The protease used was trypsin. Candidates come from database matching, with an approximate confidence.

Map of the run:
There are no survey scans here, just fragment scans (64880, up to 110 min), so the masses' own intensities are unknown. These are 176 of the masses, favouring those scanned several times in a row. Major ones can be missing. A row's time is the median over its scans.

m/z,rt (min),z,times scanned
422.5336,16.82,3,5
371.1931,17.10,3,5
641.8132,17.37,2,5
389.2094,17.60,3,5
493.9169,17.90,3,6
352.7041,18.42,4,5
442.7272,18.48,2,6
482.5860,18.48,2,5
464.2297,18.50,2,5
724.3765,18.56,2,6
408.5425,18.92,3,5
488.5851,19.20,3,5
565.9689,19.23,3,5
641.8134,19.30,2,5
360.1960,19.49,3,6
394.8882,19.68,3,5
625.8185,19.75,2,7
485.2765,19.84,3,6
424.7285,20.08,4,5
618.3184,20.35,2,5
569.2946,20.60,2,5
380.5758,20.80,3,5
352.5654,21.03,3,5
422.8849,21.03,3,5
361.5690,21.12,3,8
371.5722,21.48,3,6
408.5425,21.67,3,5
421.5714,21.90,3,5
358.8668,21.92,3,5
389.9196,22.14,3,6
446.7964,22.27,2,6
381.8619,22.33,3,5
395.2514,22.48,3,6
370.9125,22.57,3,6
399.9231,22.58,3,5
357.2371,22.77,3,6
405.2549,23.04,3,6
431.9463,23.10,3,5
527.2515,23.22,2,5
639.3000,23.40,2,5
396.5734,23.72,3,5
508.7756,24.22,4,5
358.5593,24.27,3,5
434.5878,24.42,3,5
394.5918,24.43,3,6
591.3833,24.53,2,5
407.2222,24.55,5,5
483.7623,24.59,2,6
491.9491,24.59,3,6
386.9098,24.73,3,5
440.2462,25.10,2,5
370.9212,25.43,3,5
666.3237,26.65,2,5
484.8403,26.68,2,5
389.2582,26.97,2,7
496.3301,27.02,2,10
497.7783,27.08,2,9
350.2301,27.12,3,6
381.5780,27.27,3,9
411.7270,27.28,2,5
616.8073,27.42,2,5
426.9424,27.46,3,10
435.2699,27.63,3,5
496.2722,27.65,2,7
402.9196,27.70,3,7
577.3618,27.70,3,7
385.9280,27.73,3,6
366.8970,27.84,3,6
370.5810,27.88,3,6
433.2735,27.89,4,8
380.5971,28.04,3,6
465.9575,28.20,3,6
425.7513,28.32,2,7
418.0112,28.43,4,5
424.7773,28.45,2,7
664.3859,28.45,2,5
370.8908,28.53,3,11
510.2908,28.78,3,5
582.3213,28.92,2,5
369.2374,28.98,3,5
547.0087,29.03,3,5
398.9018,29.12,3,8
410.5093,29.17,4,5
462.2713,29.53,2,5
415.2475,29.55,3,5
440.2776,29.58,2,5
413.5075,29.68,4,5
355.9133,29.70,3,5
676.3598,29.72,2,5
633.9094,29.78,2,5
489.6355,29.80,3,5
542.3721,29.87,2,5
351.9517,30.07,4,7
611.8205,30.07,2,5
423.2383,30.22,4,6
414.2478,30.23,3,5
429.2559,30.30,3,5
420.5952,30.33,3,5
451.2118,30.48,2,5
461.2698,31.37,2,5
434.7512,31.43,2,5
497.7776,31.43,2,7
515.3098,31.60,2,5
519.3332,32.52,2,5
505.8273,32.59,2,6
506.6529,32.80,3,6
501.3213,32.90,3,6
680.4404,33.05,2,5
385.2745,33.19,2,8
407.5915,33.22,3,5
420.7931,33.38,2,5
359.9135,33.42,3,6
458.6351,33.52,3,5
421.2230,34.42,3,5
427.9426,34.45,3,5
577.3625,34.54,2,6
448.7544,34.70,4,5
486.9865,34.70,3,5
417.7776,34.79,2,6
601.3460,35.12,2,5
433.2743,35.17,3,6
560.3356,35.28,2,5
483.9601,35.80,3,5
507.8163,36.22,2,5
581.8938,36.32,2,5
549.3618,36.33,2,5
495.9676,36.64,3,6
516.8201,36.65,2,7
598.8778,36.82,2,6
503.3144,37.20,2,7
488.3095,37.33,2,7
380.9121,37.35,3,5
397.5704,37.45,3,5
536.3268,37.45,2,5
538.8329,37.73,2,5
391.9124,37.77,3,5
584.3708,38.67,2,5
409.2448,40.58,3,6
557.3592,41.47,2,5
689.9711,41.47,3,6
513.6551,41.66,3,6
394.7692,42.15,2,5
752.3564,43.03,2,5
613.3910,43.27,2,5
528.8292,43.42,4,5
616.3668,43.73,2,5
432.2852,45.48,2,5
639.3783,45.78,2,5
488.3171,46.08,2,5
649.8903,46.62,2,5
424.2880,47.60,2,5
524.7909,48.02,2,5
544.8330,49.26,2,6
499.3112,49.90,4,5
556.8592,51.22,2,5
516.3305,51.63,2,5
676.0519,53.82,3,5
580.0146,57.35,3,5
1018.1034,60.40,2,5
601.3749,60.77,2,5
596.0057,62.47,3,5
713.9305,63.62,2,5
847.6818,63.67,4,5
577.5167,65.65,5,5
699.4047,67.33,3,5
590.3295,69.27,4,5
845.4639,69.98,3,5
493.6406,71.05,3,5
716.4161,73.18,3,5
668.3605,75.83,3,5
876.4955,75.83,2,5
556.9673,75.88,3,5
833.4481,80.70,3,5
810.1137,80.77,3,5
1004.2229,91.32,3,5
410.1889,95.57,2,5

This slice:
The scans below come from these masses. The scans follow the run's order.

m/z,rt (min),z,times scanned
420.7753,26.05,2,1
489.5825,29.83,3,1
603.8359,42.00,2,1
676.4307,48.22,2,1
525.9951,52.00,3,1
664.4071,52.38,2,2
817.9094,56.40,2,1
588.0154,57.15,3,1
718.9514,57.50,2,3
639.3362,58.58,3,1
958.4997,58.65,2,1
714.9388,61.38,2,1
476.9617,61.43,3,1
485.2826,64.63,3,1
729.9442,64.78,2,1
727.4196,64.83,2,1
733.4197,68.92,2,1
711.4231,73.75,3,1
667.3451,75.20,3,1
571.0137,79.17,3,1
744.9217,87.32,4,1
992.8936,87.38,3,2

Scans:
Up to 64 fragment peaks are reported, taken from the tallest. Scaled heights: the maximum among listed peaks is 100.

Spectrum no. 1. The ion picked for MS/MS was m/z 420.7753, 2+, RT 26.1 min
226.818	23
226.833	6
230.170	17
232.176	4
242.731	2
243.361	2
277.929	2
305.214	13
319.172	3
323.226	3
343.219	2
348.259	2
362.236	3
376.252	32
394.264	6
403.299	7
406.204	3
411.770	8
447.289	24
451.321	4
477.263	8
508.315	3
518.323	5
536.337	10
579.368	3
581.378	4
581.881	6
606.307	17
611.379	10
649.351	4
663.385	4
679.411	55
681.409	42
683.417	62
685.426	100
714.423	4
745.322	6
What it could be: no confident match

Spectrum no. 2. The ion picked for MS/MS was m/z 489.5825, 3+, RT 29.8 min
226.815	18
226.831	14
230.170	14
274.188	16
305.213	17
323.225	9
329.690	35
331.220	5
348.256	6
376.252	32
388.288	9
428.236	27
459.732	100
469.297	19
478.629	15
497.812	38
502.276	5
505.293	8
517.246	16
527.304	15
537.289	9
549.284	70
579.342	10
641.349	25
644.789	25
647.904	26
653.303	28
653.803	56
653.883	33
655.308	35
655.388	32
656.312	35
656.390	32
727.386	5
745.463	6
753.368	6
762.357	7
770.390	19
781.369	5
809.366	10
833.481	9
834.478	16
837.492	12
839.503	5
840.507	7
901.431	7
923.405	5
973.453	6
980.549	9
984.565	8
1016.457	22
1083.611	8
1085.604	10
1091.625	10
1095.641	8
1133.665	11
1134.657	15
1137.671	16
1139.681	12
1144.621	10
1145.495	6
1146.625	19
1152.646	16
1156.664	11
What it could be: {"[TMTpro]-EDMENVNRR": "high"}
Matched peaks: {"305.213": "whole tag", "329.690": "y5^2", "331.220": "y2", "428.236": "y3-NH3", "459.732": "y7^2", "517.246": "y8^2", "527.304": "y4-NH3", "549.284": "b2", "641.349": "y5-NH3", "770.390": "y6-NH3", "781.369": "a4", "809.366": "b4", "901.431": "y7-NH3", "923.405": "b5", "1016.457": "y8-NH3"}

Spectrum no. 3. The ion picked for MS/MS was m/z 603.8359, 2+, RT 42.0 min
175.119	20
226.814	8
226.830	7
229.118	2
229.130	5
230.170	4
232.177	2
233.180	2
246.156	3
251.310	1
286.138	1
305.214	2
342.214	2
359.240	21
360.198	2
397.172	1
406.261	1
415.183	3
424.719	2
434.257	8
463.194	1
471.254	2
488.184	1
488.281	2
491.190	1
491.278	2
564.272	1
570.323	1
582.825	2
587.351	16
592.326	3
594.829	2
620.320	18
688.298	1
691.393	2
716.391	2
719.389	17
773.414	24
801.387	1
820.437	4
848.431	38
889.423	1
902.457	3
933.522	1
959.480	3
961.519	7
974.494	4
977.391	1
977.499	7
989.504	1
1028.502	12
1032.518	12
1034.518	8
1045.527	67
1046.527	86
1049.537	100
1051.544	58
What it could be: {"[TMTpro]-EGEVEIAR": "high"}
Matched peaks: {"175.119": "y1", "229.130": "y2-NH3", "246.156": "y2", "286.138": "internal GEV", "305.214": "whole tag", "342.214": "y3-NH3", "359.240": "y3", "406.261": "a1", "415.183": "internal GEVE", "434.257": "b1", "471.254": "y4-NH3", "488.281": "y4", "491.278": "b2", "570.323": "y5-NH3", "587.351": "y5", "592.326": "a3", "594.829": "prec-H2O^2", "620.320": "b3", "691.393": "a4", "716.391": "y6", "719.389": "b4", "773.414": "y7", "820.437": "a5", "848.431": "b5", "933.522": "a6", "961.519": "b6"}

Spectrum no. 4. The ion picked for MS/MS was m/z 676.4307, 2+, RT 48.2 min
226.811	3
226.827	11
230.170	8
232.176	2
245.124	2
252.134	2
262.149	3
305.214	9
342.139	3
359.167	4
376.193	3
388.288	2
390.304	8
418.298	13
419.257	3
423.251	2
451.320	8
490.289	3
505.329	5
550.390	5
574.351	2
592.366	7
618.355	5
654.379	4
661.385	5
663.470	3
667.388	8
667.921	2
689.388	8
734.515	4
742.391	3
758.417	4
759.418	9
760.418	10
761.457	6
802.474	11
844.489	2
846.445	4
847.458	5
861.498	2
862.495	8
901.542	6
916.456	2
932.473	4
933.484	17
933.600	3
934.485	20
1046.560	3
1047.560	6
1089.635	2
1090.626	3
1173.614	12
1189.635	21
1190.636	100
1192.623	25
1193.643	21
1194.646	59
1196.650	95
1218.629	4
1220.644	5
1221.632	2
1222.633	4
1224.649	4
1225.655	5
What it could be: {"[TMTpro]-NAQAIVK[TMTpro]": "fairly high"}
Matched peaks: {"305.214": "whole tag", "419.257": "b1", "451.320": "y1", "490.289": "b2", "550.390": "y2", "618.355": "b3", "663.470": "y3", "667.921": "prec-NH3^2", "689.388": "b4", "734.515": "y4", "802.474": "b5", "901.542": "b6", "933.600": "y6"}
Further peaks fit a co-eluting peptide: [TMTpro]-LSSPATLNSR (2+), giving y2 262.149, y3 376.193, b2 505.329, b3 592.366, y7 758.417, b6 861.498, y9 932.473

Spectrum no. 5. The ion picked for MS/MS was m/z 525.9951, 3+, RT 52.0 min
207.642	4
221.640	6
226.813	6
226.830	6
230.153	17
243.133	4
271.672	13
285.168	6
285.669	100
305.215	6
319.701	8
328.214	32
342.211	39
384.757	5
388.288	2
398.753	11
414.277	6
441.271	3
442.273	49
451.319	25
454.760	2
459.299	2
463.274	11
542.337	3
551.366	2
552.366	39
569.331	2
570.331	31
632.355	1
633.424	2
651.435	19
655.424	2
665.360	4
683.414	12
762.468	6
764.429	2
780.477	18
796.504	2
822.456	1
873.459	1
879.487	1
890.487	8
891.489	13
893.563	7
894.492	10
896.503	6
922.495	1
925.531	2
What it could be: {"[TMTpro]-HQIIEVTK[TMTpro]": "high"}
Matched peaks: {"221.640": "b1^2", "243.133": "internal IE", "285.669": "b2^2", "305.215": "whole tag", "342.211": "b3^2", "398.753": "b4^2", "414.277": "a1", "442.273": "b1", "451.319": "y1", "454.760": "b5-NH3^2", "463.274": "b5^2", "542.337": "a2", "552.366": "y2", "570.331": "b2", "633.424": "y3-H2O", "651.435": "y3", "655.424": "a3", "683.414": "b3", "762.468": "y4-H2O", "780.477": "y4", "796.504": "b4", "893.563": "y5"}

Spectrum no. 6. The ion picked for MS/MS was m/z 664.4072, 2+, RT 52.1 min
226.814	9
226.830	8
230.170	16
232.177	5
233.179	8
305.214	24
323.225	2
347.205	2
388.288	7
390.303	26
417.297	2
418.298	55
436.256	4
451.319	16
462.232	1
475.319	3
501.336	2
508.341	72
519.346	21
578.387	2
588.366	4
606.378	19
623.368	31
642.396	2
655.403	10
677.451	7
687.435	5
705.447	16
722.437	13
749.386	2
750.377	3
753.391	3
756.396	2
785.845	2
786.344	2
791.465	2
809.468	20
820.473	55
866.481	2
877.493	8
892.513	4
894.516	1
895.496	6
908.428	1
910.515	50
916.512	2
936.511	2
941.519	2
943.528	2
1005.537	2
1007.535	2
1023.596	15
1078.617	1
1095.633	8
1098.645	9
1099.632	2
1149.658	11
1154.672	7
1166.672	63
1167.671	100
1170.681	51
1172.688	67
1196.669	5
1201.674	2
What it could be: {"[TMTpro]-ITSVDGK[TMTpro]": "high"}
Matched peaks: {"305.214": "whole tag", "390.303": "a1", "418.298": "b1", "451.319": "y1", "501.336": "b2-H2O", "508.341": "y2", "519.346": "b2", "578.387": "a3", "588.366": "b3-H2O", "606.378": "b3", "623.368": "y3", "655.403": "prec-H2O^2", "677.451": "a4", "687.435": "b4-H2O", "705.447": "b4", "722.437": "y4", "791.465": "y5-H2O", "809.468": "y5", "820.473": "b5", "877.493": "b6", "892.513": "y6-H2O", "910.515": "y6"}

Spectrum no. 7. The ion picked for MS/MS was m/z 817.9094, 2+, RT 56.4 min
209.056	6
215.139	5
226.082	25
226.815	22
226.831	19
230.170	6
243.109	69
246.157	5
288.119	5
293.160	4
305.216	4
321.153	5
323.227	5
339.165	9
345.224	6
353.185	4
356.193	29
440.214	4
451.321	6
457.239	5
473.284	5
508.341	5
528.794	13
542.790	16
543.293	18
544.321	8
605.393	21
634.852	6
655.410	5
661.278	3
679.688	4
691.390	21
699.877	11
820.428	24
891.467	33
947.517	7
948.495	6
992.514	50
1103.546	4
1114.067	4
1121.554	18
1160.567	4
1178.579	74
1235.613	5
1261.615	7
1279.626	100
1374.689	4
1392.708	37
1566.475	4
What it could be: {"NQLTGETAEFAQVAR": "high"}
Matched peaks: {"215.139": "internal LT", "226.082": "b2-NH3", "243.109": "b2", "246.157": "y2", "288.119": "internal TGE", "339.165": "b3-NH3", "345.224": "y3", "356.193": "b3", "440.214": "b4-NH3", "457.239": "b4", "473.284": "y4", "544.321": "y5", "691.390": "y6", "820.428": "y7", "891.467": "y8", "992.514": "y9", "1103.546": "y10-H2O", "1121.554": "y10", "1160.567": "y11-H2O", "1178.579": "y11", "1261.615": "y12-H2O", "1279.626": "y12", "1374.689": "y13-H2O", "1392.708": "y13"}

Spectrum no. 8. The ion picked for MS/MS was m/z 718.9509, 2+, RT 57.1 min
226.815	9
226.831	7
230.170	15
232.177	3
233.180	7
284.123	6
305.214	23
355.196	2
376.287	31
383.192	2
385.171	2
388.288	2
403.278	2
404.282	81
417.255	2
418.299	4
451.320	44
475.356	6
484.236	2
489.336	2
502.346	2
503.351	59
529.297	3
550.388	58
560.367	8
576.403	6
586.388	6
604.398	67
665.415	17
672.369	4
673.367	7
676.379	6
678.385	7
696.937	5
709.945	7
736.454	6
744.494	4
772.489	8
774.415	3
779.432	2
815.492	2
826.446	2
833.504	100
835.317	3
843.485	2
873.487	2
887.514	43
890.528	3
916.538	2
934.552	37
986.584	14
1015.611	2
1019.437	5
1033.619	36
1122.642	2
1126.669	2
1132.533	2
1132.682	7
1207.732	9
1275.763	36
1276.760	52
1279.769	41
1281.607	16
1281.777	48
What it could be: {"[TMTpro]-VVTPADVK[TMTpro]": "high"}
Matched peaks: {"284.123": "internal PAD", "305.214": "whole tag", "376.287": "a1", "383.192": "internal PADV", "385.171": "internal TPAD", "404.282": "b1", "417.255": "y5^2", "451.320": "y1", "475.356": "a2", "503.351": "b2", "550.388": "y2", "576.403": "a3", "586.388": "b3-H2O", "604.398": "b3", "665.415": "y3", "709.945": "prec-H2O^2", "736.454": "y4", "744.494": "a5", "772.489": "b5", "815.492": "y5-H2O", "833.504": "y5", "887.514": "b6", "916.538": "y6-H2O", "934.552": "y6", "986.584": "b7", "1015.611": "y7-H2O", "1033.619": "y7"}

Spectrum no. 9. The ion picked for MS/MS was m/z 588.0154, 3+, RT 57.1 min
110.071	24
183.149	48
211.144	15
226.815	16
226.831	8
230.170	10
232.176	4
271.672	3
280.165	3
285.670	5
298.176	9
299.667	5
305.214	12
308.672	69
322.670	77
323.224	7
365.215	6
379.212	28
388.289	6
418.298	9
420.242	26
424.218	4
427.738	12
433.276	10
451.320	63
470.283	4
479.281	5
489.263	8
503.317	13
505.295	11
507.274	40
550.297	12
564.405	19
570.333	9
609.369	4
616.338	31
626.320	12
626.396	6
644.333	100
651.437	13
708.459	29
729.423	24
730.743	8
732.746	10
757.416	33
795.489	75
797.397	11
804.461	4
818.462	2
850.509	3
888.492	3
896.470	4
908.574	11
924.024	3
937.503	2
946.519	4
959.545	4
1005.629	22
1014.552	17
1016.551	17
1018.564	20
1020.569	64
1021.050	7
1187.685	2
What it could be: {"[TMTpro]-DSHLPISGSIK[TMTpro]": "high"}
Matched peaks: {"110.071": "imm. H", "183.149": "internal LP-CO", "211.144": "internal LP", "280.165": "internal PIS-H2O", "298.176": "internal PIS", "305.214": "whole tag", "322.670": "b3^2", "379.212": "b4^2", "420.242": "b1", "427.738": "b5^2", "451.320": "y1", "479.281": "a2", "489.263": "b2-H2O", "503.317": "y7^2", "507.274": "b2", "564.405": "y2", "616.338": "a3", "626.320": "b3-H2O", "644.333": "b3", "651.437": "y3", "708.459": "y4", "729.423": "a4", "757.416": "b4", "795.489": "y5", "908.574": "y6", "1005.629": "y7"}

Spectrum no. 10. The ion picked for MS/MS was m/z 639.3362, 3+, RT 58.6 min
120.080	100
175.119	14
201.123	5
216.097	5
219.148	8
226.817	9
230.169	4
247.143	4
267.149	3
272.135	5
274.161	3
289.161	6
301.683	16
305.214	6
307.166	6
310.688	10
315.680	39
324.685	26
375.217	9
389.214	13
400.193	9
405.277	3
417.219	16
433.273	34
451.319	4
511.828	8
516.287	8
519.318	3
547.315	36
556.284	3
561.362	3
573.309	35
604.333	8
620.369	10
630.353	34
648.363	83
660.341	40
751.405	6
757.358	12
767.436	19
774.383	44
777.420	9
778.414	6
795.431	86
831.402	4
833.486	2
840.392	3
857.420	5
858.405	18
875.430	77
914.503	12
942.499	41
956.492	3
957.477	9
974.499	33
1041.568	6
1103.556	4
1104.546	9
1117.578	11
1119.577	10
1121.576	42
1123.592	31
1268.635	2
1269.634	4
What it could be: {"[TMTpro]-QNTFFVTNSGVQNR": "high"}
Matched peaks: {"120.080": "imm. F", "175.119": "y1", "201.123": "internal VT", "216.097": "internal NT", "219.148": "internal FV-CO", "247.143": "internal FV", "272.135": "y2-NH3", "289.161": "y2", "305.214": "whole tag", "400.193": "y3-NH3", "405.277": "a1", "417.219": "y3", "433.273": "b1", "516.287": "y4", "519.318": "a2", "547.315": "b2", "556.284": "y5-NH3", "573.309": "y5", "620.369": "a3", "630.353": "b3-H2O", "648.363": "b3", "660.341": "y6", "757.358": "y7-NH3", "767.436": "a4", "774.383": "y7", "777.420": "b4-H2O", "795.431": "b4", "857.420": "y8-H2O", "858.405": "y8-NH3", "875.430": "y8", "914.503": "a5", "942.499": "b5", "956.492": "y9-H2O", "957.477": "y9-NH3", "974.499": "y9", "1041.568": "b6", "1103.556": "y10-H2O", "1104.546": "y10-NH3", "1121.576": "y10", "1268.635": "y11", "1269.634": "y11+i"}

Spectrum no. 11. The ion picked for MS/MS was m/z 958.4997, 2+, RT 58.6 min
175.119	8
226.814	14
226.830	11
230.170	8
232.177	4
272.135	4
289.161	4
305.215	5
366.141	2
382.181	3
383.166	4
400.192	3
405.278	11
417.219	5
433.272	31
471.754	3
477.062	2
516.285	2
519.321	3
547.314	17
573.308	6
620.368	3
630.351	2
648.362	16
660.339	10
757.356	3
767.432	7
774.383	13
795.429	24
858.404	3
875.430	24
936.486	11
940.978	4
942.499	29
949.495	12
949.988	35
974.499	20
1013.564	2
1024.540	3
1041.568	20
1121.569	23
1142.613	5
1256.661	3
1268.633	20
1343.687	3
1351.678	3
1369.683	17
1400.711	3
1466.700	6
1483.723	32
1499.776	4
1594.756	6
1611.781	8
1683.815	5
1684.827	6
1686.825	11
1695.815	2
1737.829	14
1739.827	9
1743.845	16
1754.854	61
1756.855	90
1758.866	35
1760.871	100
Same neutral mass as scan 10, in a different charge state and at about the same time. Shared peaks include that scan's y4, y5, y6, y7, y8, y9, y10 and y11.
What it could be: {"[TMTpro]-QNTFFVTNSGVQNR": "high"}
Matched peaks: {"175.119": "y1", "272.135": "y2-NH3", "289.161": "y2", "305.215": "whole tag", "400.192": "y3-NH3", "405.278": "a1", "417.219": "y3", "433.272": "b1", "516.285": "y4", "519.321": "a2", "547.314": "b2", "573.308": "y5", "620.368": "a3", "630.351": "b3-H2O", "648.362": "b3", "660.339": "y6", "757.356": "y7-NH3", "767.432": "a4", "774.383": "y7", "795.429": "b4", "858.404": "y8-NH3", "875.430": "y8", "942.499": "b5", "949.495": "prec-H2O^2", "949.988": "prec-NH3^2", "974.499": "y9", "1013.564": "a6", "1024.540": "b6-NH3", "1041.568": "b6", "1121.569": "y10", "1142.613": "b7", "1256.661": "b8", "1268.633": "y11", "1343.687": "b9", "1351.678": "y12-H2O", "1369.683": "y12", "1400.711": "b10", "1466.700": "y13-NH3", "1483.723": "y13", "1499.776": "b11"}

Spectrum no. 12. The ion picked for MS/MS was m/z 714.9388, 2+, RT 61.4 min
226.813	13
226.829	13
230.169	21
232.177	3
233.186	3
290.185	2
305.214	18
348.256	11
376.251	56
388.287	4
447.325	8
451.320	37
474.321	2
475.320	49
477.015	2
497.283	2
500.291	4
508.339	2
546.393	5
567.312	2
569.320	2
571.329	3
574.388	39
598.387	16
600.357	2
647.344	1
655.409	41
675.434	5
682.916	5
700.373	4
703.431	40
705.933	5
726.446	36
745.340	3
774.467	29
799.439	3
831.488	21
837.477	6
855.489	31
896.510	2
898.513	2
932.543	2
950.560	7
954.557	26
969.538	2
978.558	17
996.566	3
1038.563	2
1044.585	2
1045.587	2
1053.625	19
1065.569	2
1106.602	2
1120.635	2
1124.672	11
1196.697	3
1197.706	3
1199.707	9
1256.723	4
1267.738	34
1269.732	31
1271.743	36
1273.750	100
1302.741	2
What it could be: {"[TMTpro]-AVVEAGFK[TMTpro]": "high"}
Matched peaks: {"305.214": "whole tag", "348.256": "a1", "376.251": "b1", "447.325": "a2", "451.320": "y1", "475.320": "b2", "546.393": "a3", "574.388": "b3", "598.387": "y2", "655.409": "y3", "675.434": "a4", "703.431": "b4", "705.933": "prec-H2O^2", "726.446": "y4", "774.467": "b5", "831.488": "b6", "837.477": "y5-H2O", "855.489": "y5", "950.560": "a7", "954.557": "y6", "978.558": "b7", "1053.625": "y7"}

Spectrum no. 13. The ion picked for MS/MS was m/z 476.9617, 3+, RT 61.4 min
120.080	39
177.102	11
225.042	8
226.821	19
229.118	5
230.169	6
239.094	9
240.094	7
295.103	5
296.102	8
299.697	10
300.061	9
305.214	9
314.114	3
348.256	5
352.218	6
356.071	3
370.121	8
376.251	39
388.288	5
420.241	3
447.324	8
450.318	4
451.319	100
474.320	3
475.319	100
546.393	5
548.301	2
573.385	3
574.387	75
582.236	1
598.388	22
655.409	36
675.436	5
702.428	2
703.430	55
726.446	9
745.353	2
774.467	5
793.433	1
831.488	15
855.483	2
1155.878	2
The same neutral mass as scan 12, in a different charge state and at about the same time. Shared peaks include that scan's b4, b5, b6, y1, y2, y3, y4 and y5.
What it could be: {"[TMTpro]-AVVEAGFK[TMTpro]": "high"}
Matched peaks: {"120.080": "imm. F", "229.118": "internal VE", "299.697": "y2^2", "305.214": "whole tag", "348.256": "a1", "376.251": "b1", "447.324": "a2", "451.319": "y1", "475.319": "b2", "546.393": "a3", "574.387": "b3", "598.388": "y2", "655.409": "y3", "675.436": "a4", "703.430": "b4", "726.446": "y4", "774.467": "b5", "831.488": "b6", "855.483": "y5"}

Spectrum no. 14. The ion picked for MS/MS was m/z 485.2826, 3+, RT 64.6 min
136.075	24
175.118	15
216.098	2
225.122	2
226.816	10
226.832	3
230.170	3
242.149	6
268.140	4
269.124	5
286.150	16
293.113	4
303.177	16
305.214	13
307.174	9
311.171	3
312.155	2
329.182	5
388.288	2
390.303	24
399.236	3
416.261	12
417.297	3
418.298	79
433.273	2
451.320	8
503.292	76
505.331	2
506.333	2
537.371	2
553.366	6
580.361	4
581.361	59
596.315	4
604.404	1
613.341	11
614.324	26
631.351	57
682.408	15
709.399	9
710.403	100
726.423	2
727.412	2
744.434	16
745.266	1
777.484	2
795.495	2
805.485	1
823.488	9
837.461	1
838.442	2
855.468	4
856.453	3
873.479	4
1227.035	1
What it could be: {"[TMTpro]-IYELQSIQR": "high"}
Matched peaks: {"136.075": "imm. Y", "175.118": "y1", "216.098": "internal QS", "242.149": "internal LQ", "286.150": "y2-NH3", "293.113": "internal YE", "303.177": "y2", "305.214": "whole tag", "307.174": "y5-H2O^2", "311.171": "internal LQS-H2O", "329.182": "internal LQS", "390.303": "a1", "399.236": "y3-NH3", "416.261": "y3", "418.298": "b1", "503.292": "y4", "553.366": "a2", "581.361": "b2", "613.341": "y5-H2O", "614.324": "y5-NH3", "631.351": "y5", "682.408": "a3", "710.403": "b3", "726.423": "y6-H2O", "727.412": "y6-NH3", "744.434": "y6", "795.495": "a4", "823.488": "b4", "855.468": "y7-H2O", "856.453": "y7-NH3", "873.479": "y7"}

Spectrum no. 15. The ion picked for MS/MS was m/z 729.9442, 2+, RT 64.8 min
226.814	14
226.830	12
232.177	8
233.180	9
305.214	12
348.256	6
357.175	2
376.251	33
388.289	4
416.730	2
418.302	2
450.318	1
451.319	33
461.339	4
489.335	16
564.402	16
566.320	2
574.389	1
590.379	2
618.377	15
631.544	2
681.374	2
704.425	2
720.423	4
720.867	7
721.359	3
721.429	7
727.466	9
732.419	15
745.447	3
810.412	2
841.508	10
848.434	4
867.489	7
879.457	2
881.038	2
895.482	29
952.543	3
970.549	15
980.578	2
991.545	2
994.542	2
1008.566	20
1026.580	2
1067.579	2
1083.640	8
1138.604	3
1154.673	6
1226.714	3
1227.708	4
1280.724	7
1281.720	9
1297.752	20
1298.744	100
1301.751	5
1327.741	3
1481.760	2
What it could be: {"[TMTpro]-AIENYIK[TMTpro]": "high"}
Matched peaks: {"305.214": "whole tag", "348.256": "a1", "357.175": "internal IEN", "376.251": "b1", "451.319": "y1", "461.339": "a2", "489.335": "b2", "564.402": "y2", "590.379": "a3", "618.377": "b3", "704.425": "a4", "721.429": "prec-NH3^2", "727.466": "y3", "732.419": "b4", "841.508": "y4", "867.489": "a5", "895.482": "b5", "952.543": "y5-H2O", "970.549": "y5", "991.545": "b6-NH3", "1008.566": "b6", "1083.640": "y6"}

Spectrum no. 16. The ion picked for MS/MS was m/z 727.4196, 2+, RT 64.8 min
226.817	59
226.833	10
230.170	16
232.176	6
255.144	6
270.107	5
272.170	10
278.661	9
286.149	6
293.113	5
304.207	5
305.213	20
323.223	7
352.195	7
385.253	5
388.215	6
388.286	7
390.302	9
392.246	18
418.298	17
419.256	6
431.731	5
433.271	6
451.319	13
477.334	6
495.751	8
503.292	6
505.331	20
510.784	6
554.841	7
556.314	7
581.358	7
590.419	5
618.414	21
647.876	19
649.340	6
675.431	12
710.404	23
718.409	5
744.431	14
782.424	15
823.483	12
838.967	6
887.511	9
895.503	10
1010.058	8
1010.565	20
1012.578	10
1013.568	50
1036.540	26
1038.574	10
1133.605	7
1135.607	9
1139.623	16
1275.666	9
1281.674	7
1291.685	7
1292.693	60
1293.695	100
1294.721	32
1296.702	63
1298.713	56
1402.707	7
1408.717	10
The same neutral mass as scan 14, at another charge and at about the same time. The peaks in common include scan 14's b1, b2, b3, b4, y4 and y6.
What it could be: {"[TMTpro]-IYELQSIQR": "fairly high"}
Matched peaks: {"286.149": "y2-NH3", "305.213": "whole tag", "390.302": "a1", "418.298": "b1", "503.292": "y4", "581.358": "b2", "710.404": "b3", "718.409": "prec-H2O^2", "744.431": "y6", "823.483": "b4", "1036.540": "y8", "1038.574": "b6"}
Further peaks fit a co-eluting peptide: [TMTpro]-SLIGPDGEQYK[TMTpro]LPR (3+), giving y2 272.170, y3 385.253, b2 505.331, b3 618.414, b4 675.431, b6 887.511

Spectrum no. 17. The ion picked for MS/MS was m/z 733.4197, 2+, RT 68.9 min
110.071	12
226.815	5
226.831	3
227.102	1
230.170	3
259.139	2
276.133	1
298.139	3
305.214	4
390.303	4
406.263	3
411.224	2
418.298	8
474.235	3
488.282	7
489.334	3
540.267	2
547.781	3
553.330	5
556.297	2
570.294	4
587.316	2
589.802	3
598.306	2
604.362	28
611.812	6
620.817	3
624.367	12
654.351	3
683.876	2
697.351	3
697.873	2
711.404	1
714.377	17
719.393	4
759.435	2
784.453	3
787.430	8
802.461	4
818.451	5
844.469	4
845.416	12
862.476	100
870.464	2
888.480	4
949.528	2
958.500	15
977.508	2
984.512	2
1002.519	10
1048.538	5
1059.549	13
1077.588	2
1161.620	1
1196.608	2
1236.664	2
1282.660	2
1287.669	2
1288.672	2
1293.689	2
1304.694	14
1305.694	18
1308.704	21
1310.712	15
What it could be: {"[TMTpro]-LADPTFQLTR": "high"}
Matched peaks: {"259.139": "y2-NH3", "305.214": "whole tag", "390.303": "a1", "418.298": "b1", "474.235": "internal PTFQ", "489.334": "b2", "587.316": "internal PTFQL", "604.362": "b3", "784.453": "b5-H2O", "802.461": "b5", "844.469": "y7-H2O", "862.476": "y7", "949.528": "b6", "977.508": "y8", "1048.538": "y9", "1077.588": "b7"}

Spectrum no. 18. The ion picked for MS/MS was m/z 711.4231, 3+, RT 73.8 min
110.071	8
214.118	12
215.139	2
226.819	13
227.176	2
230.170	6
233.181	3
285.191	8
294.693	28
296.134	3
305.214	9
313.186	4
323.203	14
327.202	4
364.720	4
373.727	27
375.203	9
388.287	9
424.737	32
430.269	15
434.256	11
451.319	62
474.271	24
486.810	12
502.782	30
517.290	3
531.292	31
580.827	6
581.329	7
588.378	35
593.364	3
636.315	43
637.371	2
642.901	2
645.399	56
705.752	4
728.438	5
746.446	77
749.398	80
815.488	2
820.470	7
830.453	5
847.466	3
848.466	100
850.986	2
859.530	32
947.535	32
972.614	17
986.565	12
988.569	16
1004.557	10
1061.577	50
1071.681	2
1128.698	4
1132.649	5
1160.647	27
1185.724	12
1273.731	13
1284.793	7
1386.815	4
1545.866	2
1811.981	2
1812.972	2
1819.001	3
What it could be: {"[TMTpro]-ESDLVVGGVLITGHK[TMTpro]": "high"}
Matched peaks: {"110.071": "imm. H", "214.118": "internal VGG", "215.139": "internal IT", "227.176": "internal LI", "294.693": "y2^2", "296.134": "internal TGH", "305.214": "whole tag", "313.186": "internal VVGG", "323.203": "y3^2", "327.202": "internal GGVL", "364.720": "y4-H2O^2", "373.727": "y4^2", "430.269": "y5^2", "434.256": "b1", "451.319": "y1", "486.810": "y6^2", "588.378": "y2", "593.364": "y9^2", "636.315": "b3", "642.901": "y10^2", "645.399": "y3", "705.752": "prec-NH3^3", "728.438": "y4-H2O", "746.446": "y4", "749.398": "b4", "820.470": "a5", "830.453": "b5-H2O", "848.466": "b5", "859.530": "y5", "947.535": "b6", "972.614": "y6", "1004.557": "b7", "1061.577": "b8", "1071.681": "y7", "1128.698": "y8", "1132.649": "a9", "1160.647": "b9", "1185.724": "y9", "1273.731": "b10", "1284.793": "y10", "1386.815": "b11"}

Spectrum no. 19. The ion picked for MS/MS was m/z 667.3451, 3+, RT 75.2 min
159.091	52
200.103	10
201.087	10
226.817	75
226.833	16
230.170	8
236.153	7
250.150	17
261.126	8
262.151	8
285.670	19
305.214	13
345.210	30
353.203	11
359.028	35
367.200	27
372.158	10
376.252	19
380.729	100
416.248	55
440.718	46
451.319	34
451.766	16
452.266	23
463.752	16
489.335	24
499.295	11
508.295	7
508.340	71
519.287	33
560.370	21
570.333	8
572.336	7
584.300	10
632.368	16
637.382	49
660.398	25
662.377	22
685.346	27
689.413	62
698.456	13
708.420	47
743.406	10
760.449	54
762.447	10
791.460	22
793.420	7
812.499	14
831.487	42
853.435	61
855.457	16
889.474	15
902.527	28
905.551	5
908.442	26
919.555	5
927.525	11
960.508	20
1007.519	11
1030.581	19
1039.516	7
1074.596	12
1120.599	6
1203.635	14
What it could be: {"[TMTpro]-GHAYM[Oxidation]LVDQIFTER": "fairly high"}
Matched peaks: {"250.150": "b2^2", "285.670": "b3^2", "305.214": "whole tag", "367.200": "b4^2", "440.718": "b5^2", "499.295": "b2", "570.333": "b3", "793.420": "y6", "908.442": "y7", "1007.519": "y8", "1120.599": "y9", "1203.635": "y10-CH4SO"}
Further peaks fit a co-eluting peptide: [TMTpro]-AIAEAAAQLM[Oxidation]AEGK[TMTpro] (3+), giving y1 451.319, b2 489.335, y2 508.340, b3 560.370, y3 637.382, b4 689.413, y4 708.420, b5 760.449, b6 831.487, y5 855.457, b7 902.527, b8 1030.581

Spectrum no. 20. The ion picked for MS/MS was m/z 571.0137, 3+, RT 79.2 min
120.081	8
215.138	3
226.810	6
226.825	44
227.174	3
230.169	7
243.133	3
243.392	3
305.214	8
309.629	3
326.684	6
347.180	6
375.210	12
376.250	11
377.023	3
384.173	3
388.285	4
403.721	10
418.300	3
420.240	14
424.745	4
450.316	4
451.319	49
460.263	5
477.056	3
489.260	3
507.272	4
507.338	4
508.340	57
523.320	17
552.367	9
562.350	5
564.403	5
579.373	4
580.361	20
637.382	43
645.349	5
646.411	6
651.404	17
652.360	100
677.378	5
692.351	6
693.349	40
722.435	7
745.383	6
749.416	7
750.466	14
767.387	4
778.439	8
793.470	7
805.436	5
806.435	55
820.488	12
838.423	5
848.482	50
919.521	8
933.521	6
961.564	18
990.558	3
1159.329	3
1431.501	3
What it could be: {"[TMTpro]-AFEPVLIEGK[TMTpro]": "high"}
Matched peaks: {"120.081": "imm. F", "215.138": "internal IE-CO", "227.174": "internal LI", "243.133": "internal IE", "305.214": "whole tag", "376.250": "b1", "451.319": "y1", "508.340": "y2", "523.320": "b2", "637.382": "y3", "652.360": "b3", "749.416": "b4", "750.466": "y4", "820.488": "a5", "848.482": "b5", "961.564": "b6"}

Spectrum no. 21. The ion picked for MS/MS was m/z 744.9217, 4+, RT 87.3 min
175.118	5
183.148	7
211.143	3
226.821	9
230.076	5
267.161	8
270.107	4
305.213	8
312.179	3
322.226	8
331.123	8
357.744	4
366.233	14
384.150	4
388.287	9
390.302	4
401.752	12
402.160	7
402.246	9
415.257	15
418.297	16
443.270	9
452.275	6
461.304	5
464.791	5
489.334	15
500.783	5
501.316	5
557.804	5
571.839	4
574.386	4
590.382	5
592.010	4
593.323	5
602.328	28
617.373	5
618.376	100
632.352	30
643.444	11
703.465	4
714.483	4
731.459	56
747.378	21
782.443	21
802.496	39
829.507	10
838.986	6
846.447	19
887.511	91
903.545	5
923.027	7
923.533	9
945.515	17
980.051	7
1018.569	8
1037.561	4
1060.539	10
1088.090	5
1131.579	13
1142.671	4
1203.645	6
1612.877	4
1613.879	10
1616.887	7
What it could be: {"[TMTpro]-IAEIATDNAPIK[TMTpro]ADVVDMVINR": "high"}
Matched peaks: {"175.118": "y1", "183.148": "internal PI-CO", "211.143": "internal PI", "230.076": "internal DN", "305.213": "whole tag", "331.123": "internal TDN", "390.302": "a1", "402.160": "internal ATDN", "402.246": "y3", "418.297": "b1", "489.334": "b2", "501.316": "y4", "590.382": "a3", "592.010": "y13^3", "618.376": "b3", "632.352": "y5", "643.444": "internal PIK[TMTpro]", "703.465": "a4", "714.483": "internal APIK[TMTpro]", "731.459": "b4", "747.378": "y6", "782.443": "y11^2", "802.496": "b5", "829.507": "internal PIK[TMTpro]AD", "838.986": "y12^2", "846.447": "y7", "887.511": "y13^2", "903.545": "b6", "923.027": "y14^2", "923.533": "y14^2+i", "945.515": "y8", "980.051": "y15^2", "1018.569": "b7", "1037.561": "y16^2", "1060.539": "y9", "1088.090": "y17^2", "1131.579": "y10", "1203.645": "b9"}

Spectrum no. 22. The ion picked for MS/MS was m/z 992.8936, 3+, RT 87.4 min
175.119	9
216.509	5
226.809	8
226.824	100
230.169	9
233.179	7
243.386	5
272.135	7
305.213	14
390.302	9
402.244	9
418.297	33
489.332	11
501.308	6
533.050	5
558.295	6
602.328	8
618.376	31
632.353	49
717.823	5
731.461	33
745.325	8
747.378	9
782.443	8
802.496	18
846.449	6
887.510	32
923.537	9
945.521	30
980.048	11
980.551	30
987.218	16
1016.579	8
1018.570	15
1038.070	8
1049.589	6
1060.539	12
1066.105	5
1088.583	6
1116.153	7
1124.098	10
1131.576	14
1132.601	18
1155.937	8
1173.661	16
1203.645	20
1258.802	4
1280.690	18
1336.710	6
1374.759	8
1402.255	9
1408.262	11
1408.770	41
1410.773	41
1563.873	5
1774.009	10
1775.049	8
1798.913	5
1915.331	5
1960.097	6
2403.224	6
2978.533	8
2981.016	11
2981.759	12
Same neutral mass as scan 21, in a different charge state and at about the same time. The peaks in common include that scan's y6, y7, y8, y9, y10, y11^2, y13^2 and y15^2.
What it could be: {"[TMTpro]-IAEIATDNAPIK[TMTpro]ADVVDMVINR": "high"}
Matched peaks: {"175.119": "y1", "272.135": "y2-NH3", "305.213": "whole tag", "390.302": "a1", "402.244": "y3", "418.297": "b1", "489.332": "b2", "501.308": "y4", "618.376": "b3", "632.353": "y5", "731.461": "b4", "747.378": "y6", "782.443": "y11^2", "802.496": "b5", "846.449": "y7", "887.510": "y13^2", "923.537": "b12^2", "945.521": "y8", "980.048": "y15^2", "987.218": "prec-NH3^3", "1016.579": "b14^2", "1018.570": "b7", "1060.539": "y9", "1066.105": "b15^2", "1131.576": "y10", "1132.601": "b8", "1203.645": "b9", "1563.873": "y11", "1774.009": "y13"}

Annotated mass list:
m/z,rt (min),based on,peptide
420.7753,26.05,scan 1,unlabelled
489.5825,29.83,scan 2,[TMTpro]-EDMENVNRR
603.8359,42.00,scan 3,[TMTpro]-EGEVEIAR
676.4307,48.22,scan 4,[TMTpro]-NAQAIVK[TMTpro]
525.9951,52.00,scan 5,[TMTpro]-HQIIEVTK[TMTpro]
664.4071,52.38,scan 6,[TMTpro]-ITSVDGK[TMTpro]
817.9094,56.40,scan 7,NQLTGETAEFAQVAR
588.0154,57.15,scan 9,[TMTpro]-DSHLPISGSIK[TMTpro]
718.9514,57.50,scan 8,[TMTpro]-VVTPADVK[TMTpro]
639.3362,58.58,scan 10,[TMTpro]-QNTFFVTNSGVQNR
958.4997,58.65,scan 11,[TMTpro]-QNTFFVTNSGVQNR
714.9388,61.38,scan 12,[TMTpro]-AVVEAGFK[TMTpro]
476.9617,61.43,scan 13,[TMTpro]-AVVEAGFK[TMTpro]
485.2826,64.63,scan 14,[TMTpro]-IYELQSIQR
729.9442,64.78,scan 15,[TMTpro]-AIENYIK[TMTpro]
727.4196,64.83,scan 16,[TMTpro]-IYELQSIQR
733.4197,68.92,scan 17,[TMTpro]-LADPTFQLTR
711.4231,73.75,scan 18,[TMTpro]-ESDLVVGGVLITGHK[TMTpro]
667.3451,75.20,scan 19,[TMTpro]-GHAYM[Oxidation]LVDQIFTER
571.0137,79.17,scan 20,[TMTpro]-AFEPVLIEGK[TMTpro]
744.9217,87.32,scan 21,[TMTpro]-IAEIATDNAPIK[TMTpro]ADVVDMVINR
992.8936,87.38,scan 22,[TMTpro]-IAEIATDNAPIK[TMTpro]ADVVDMVINR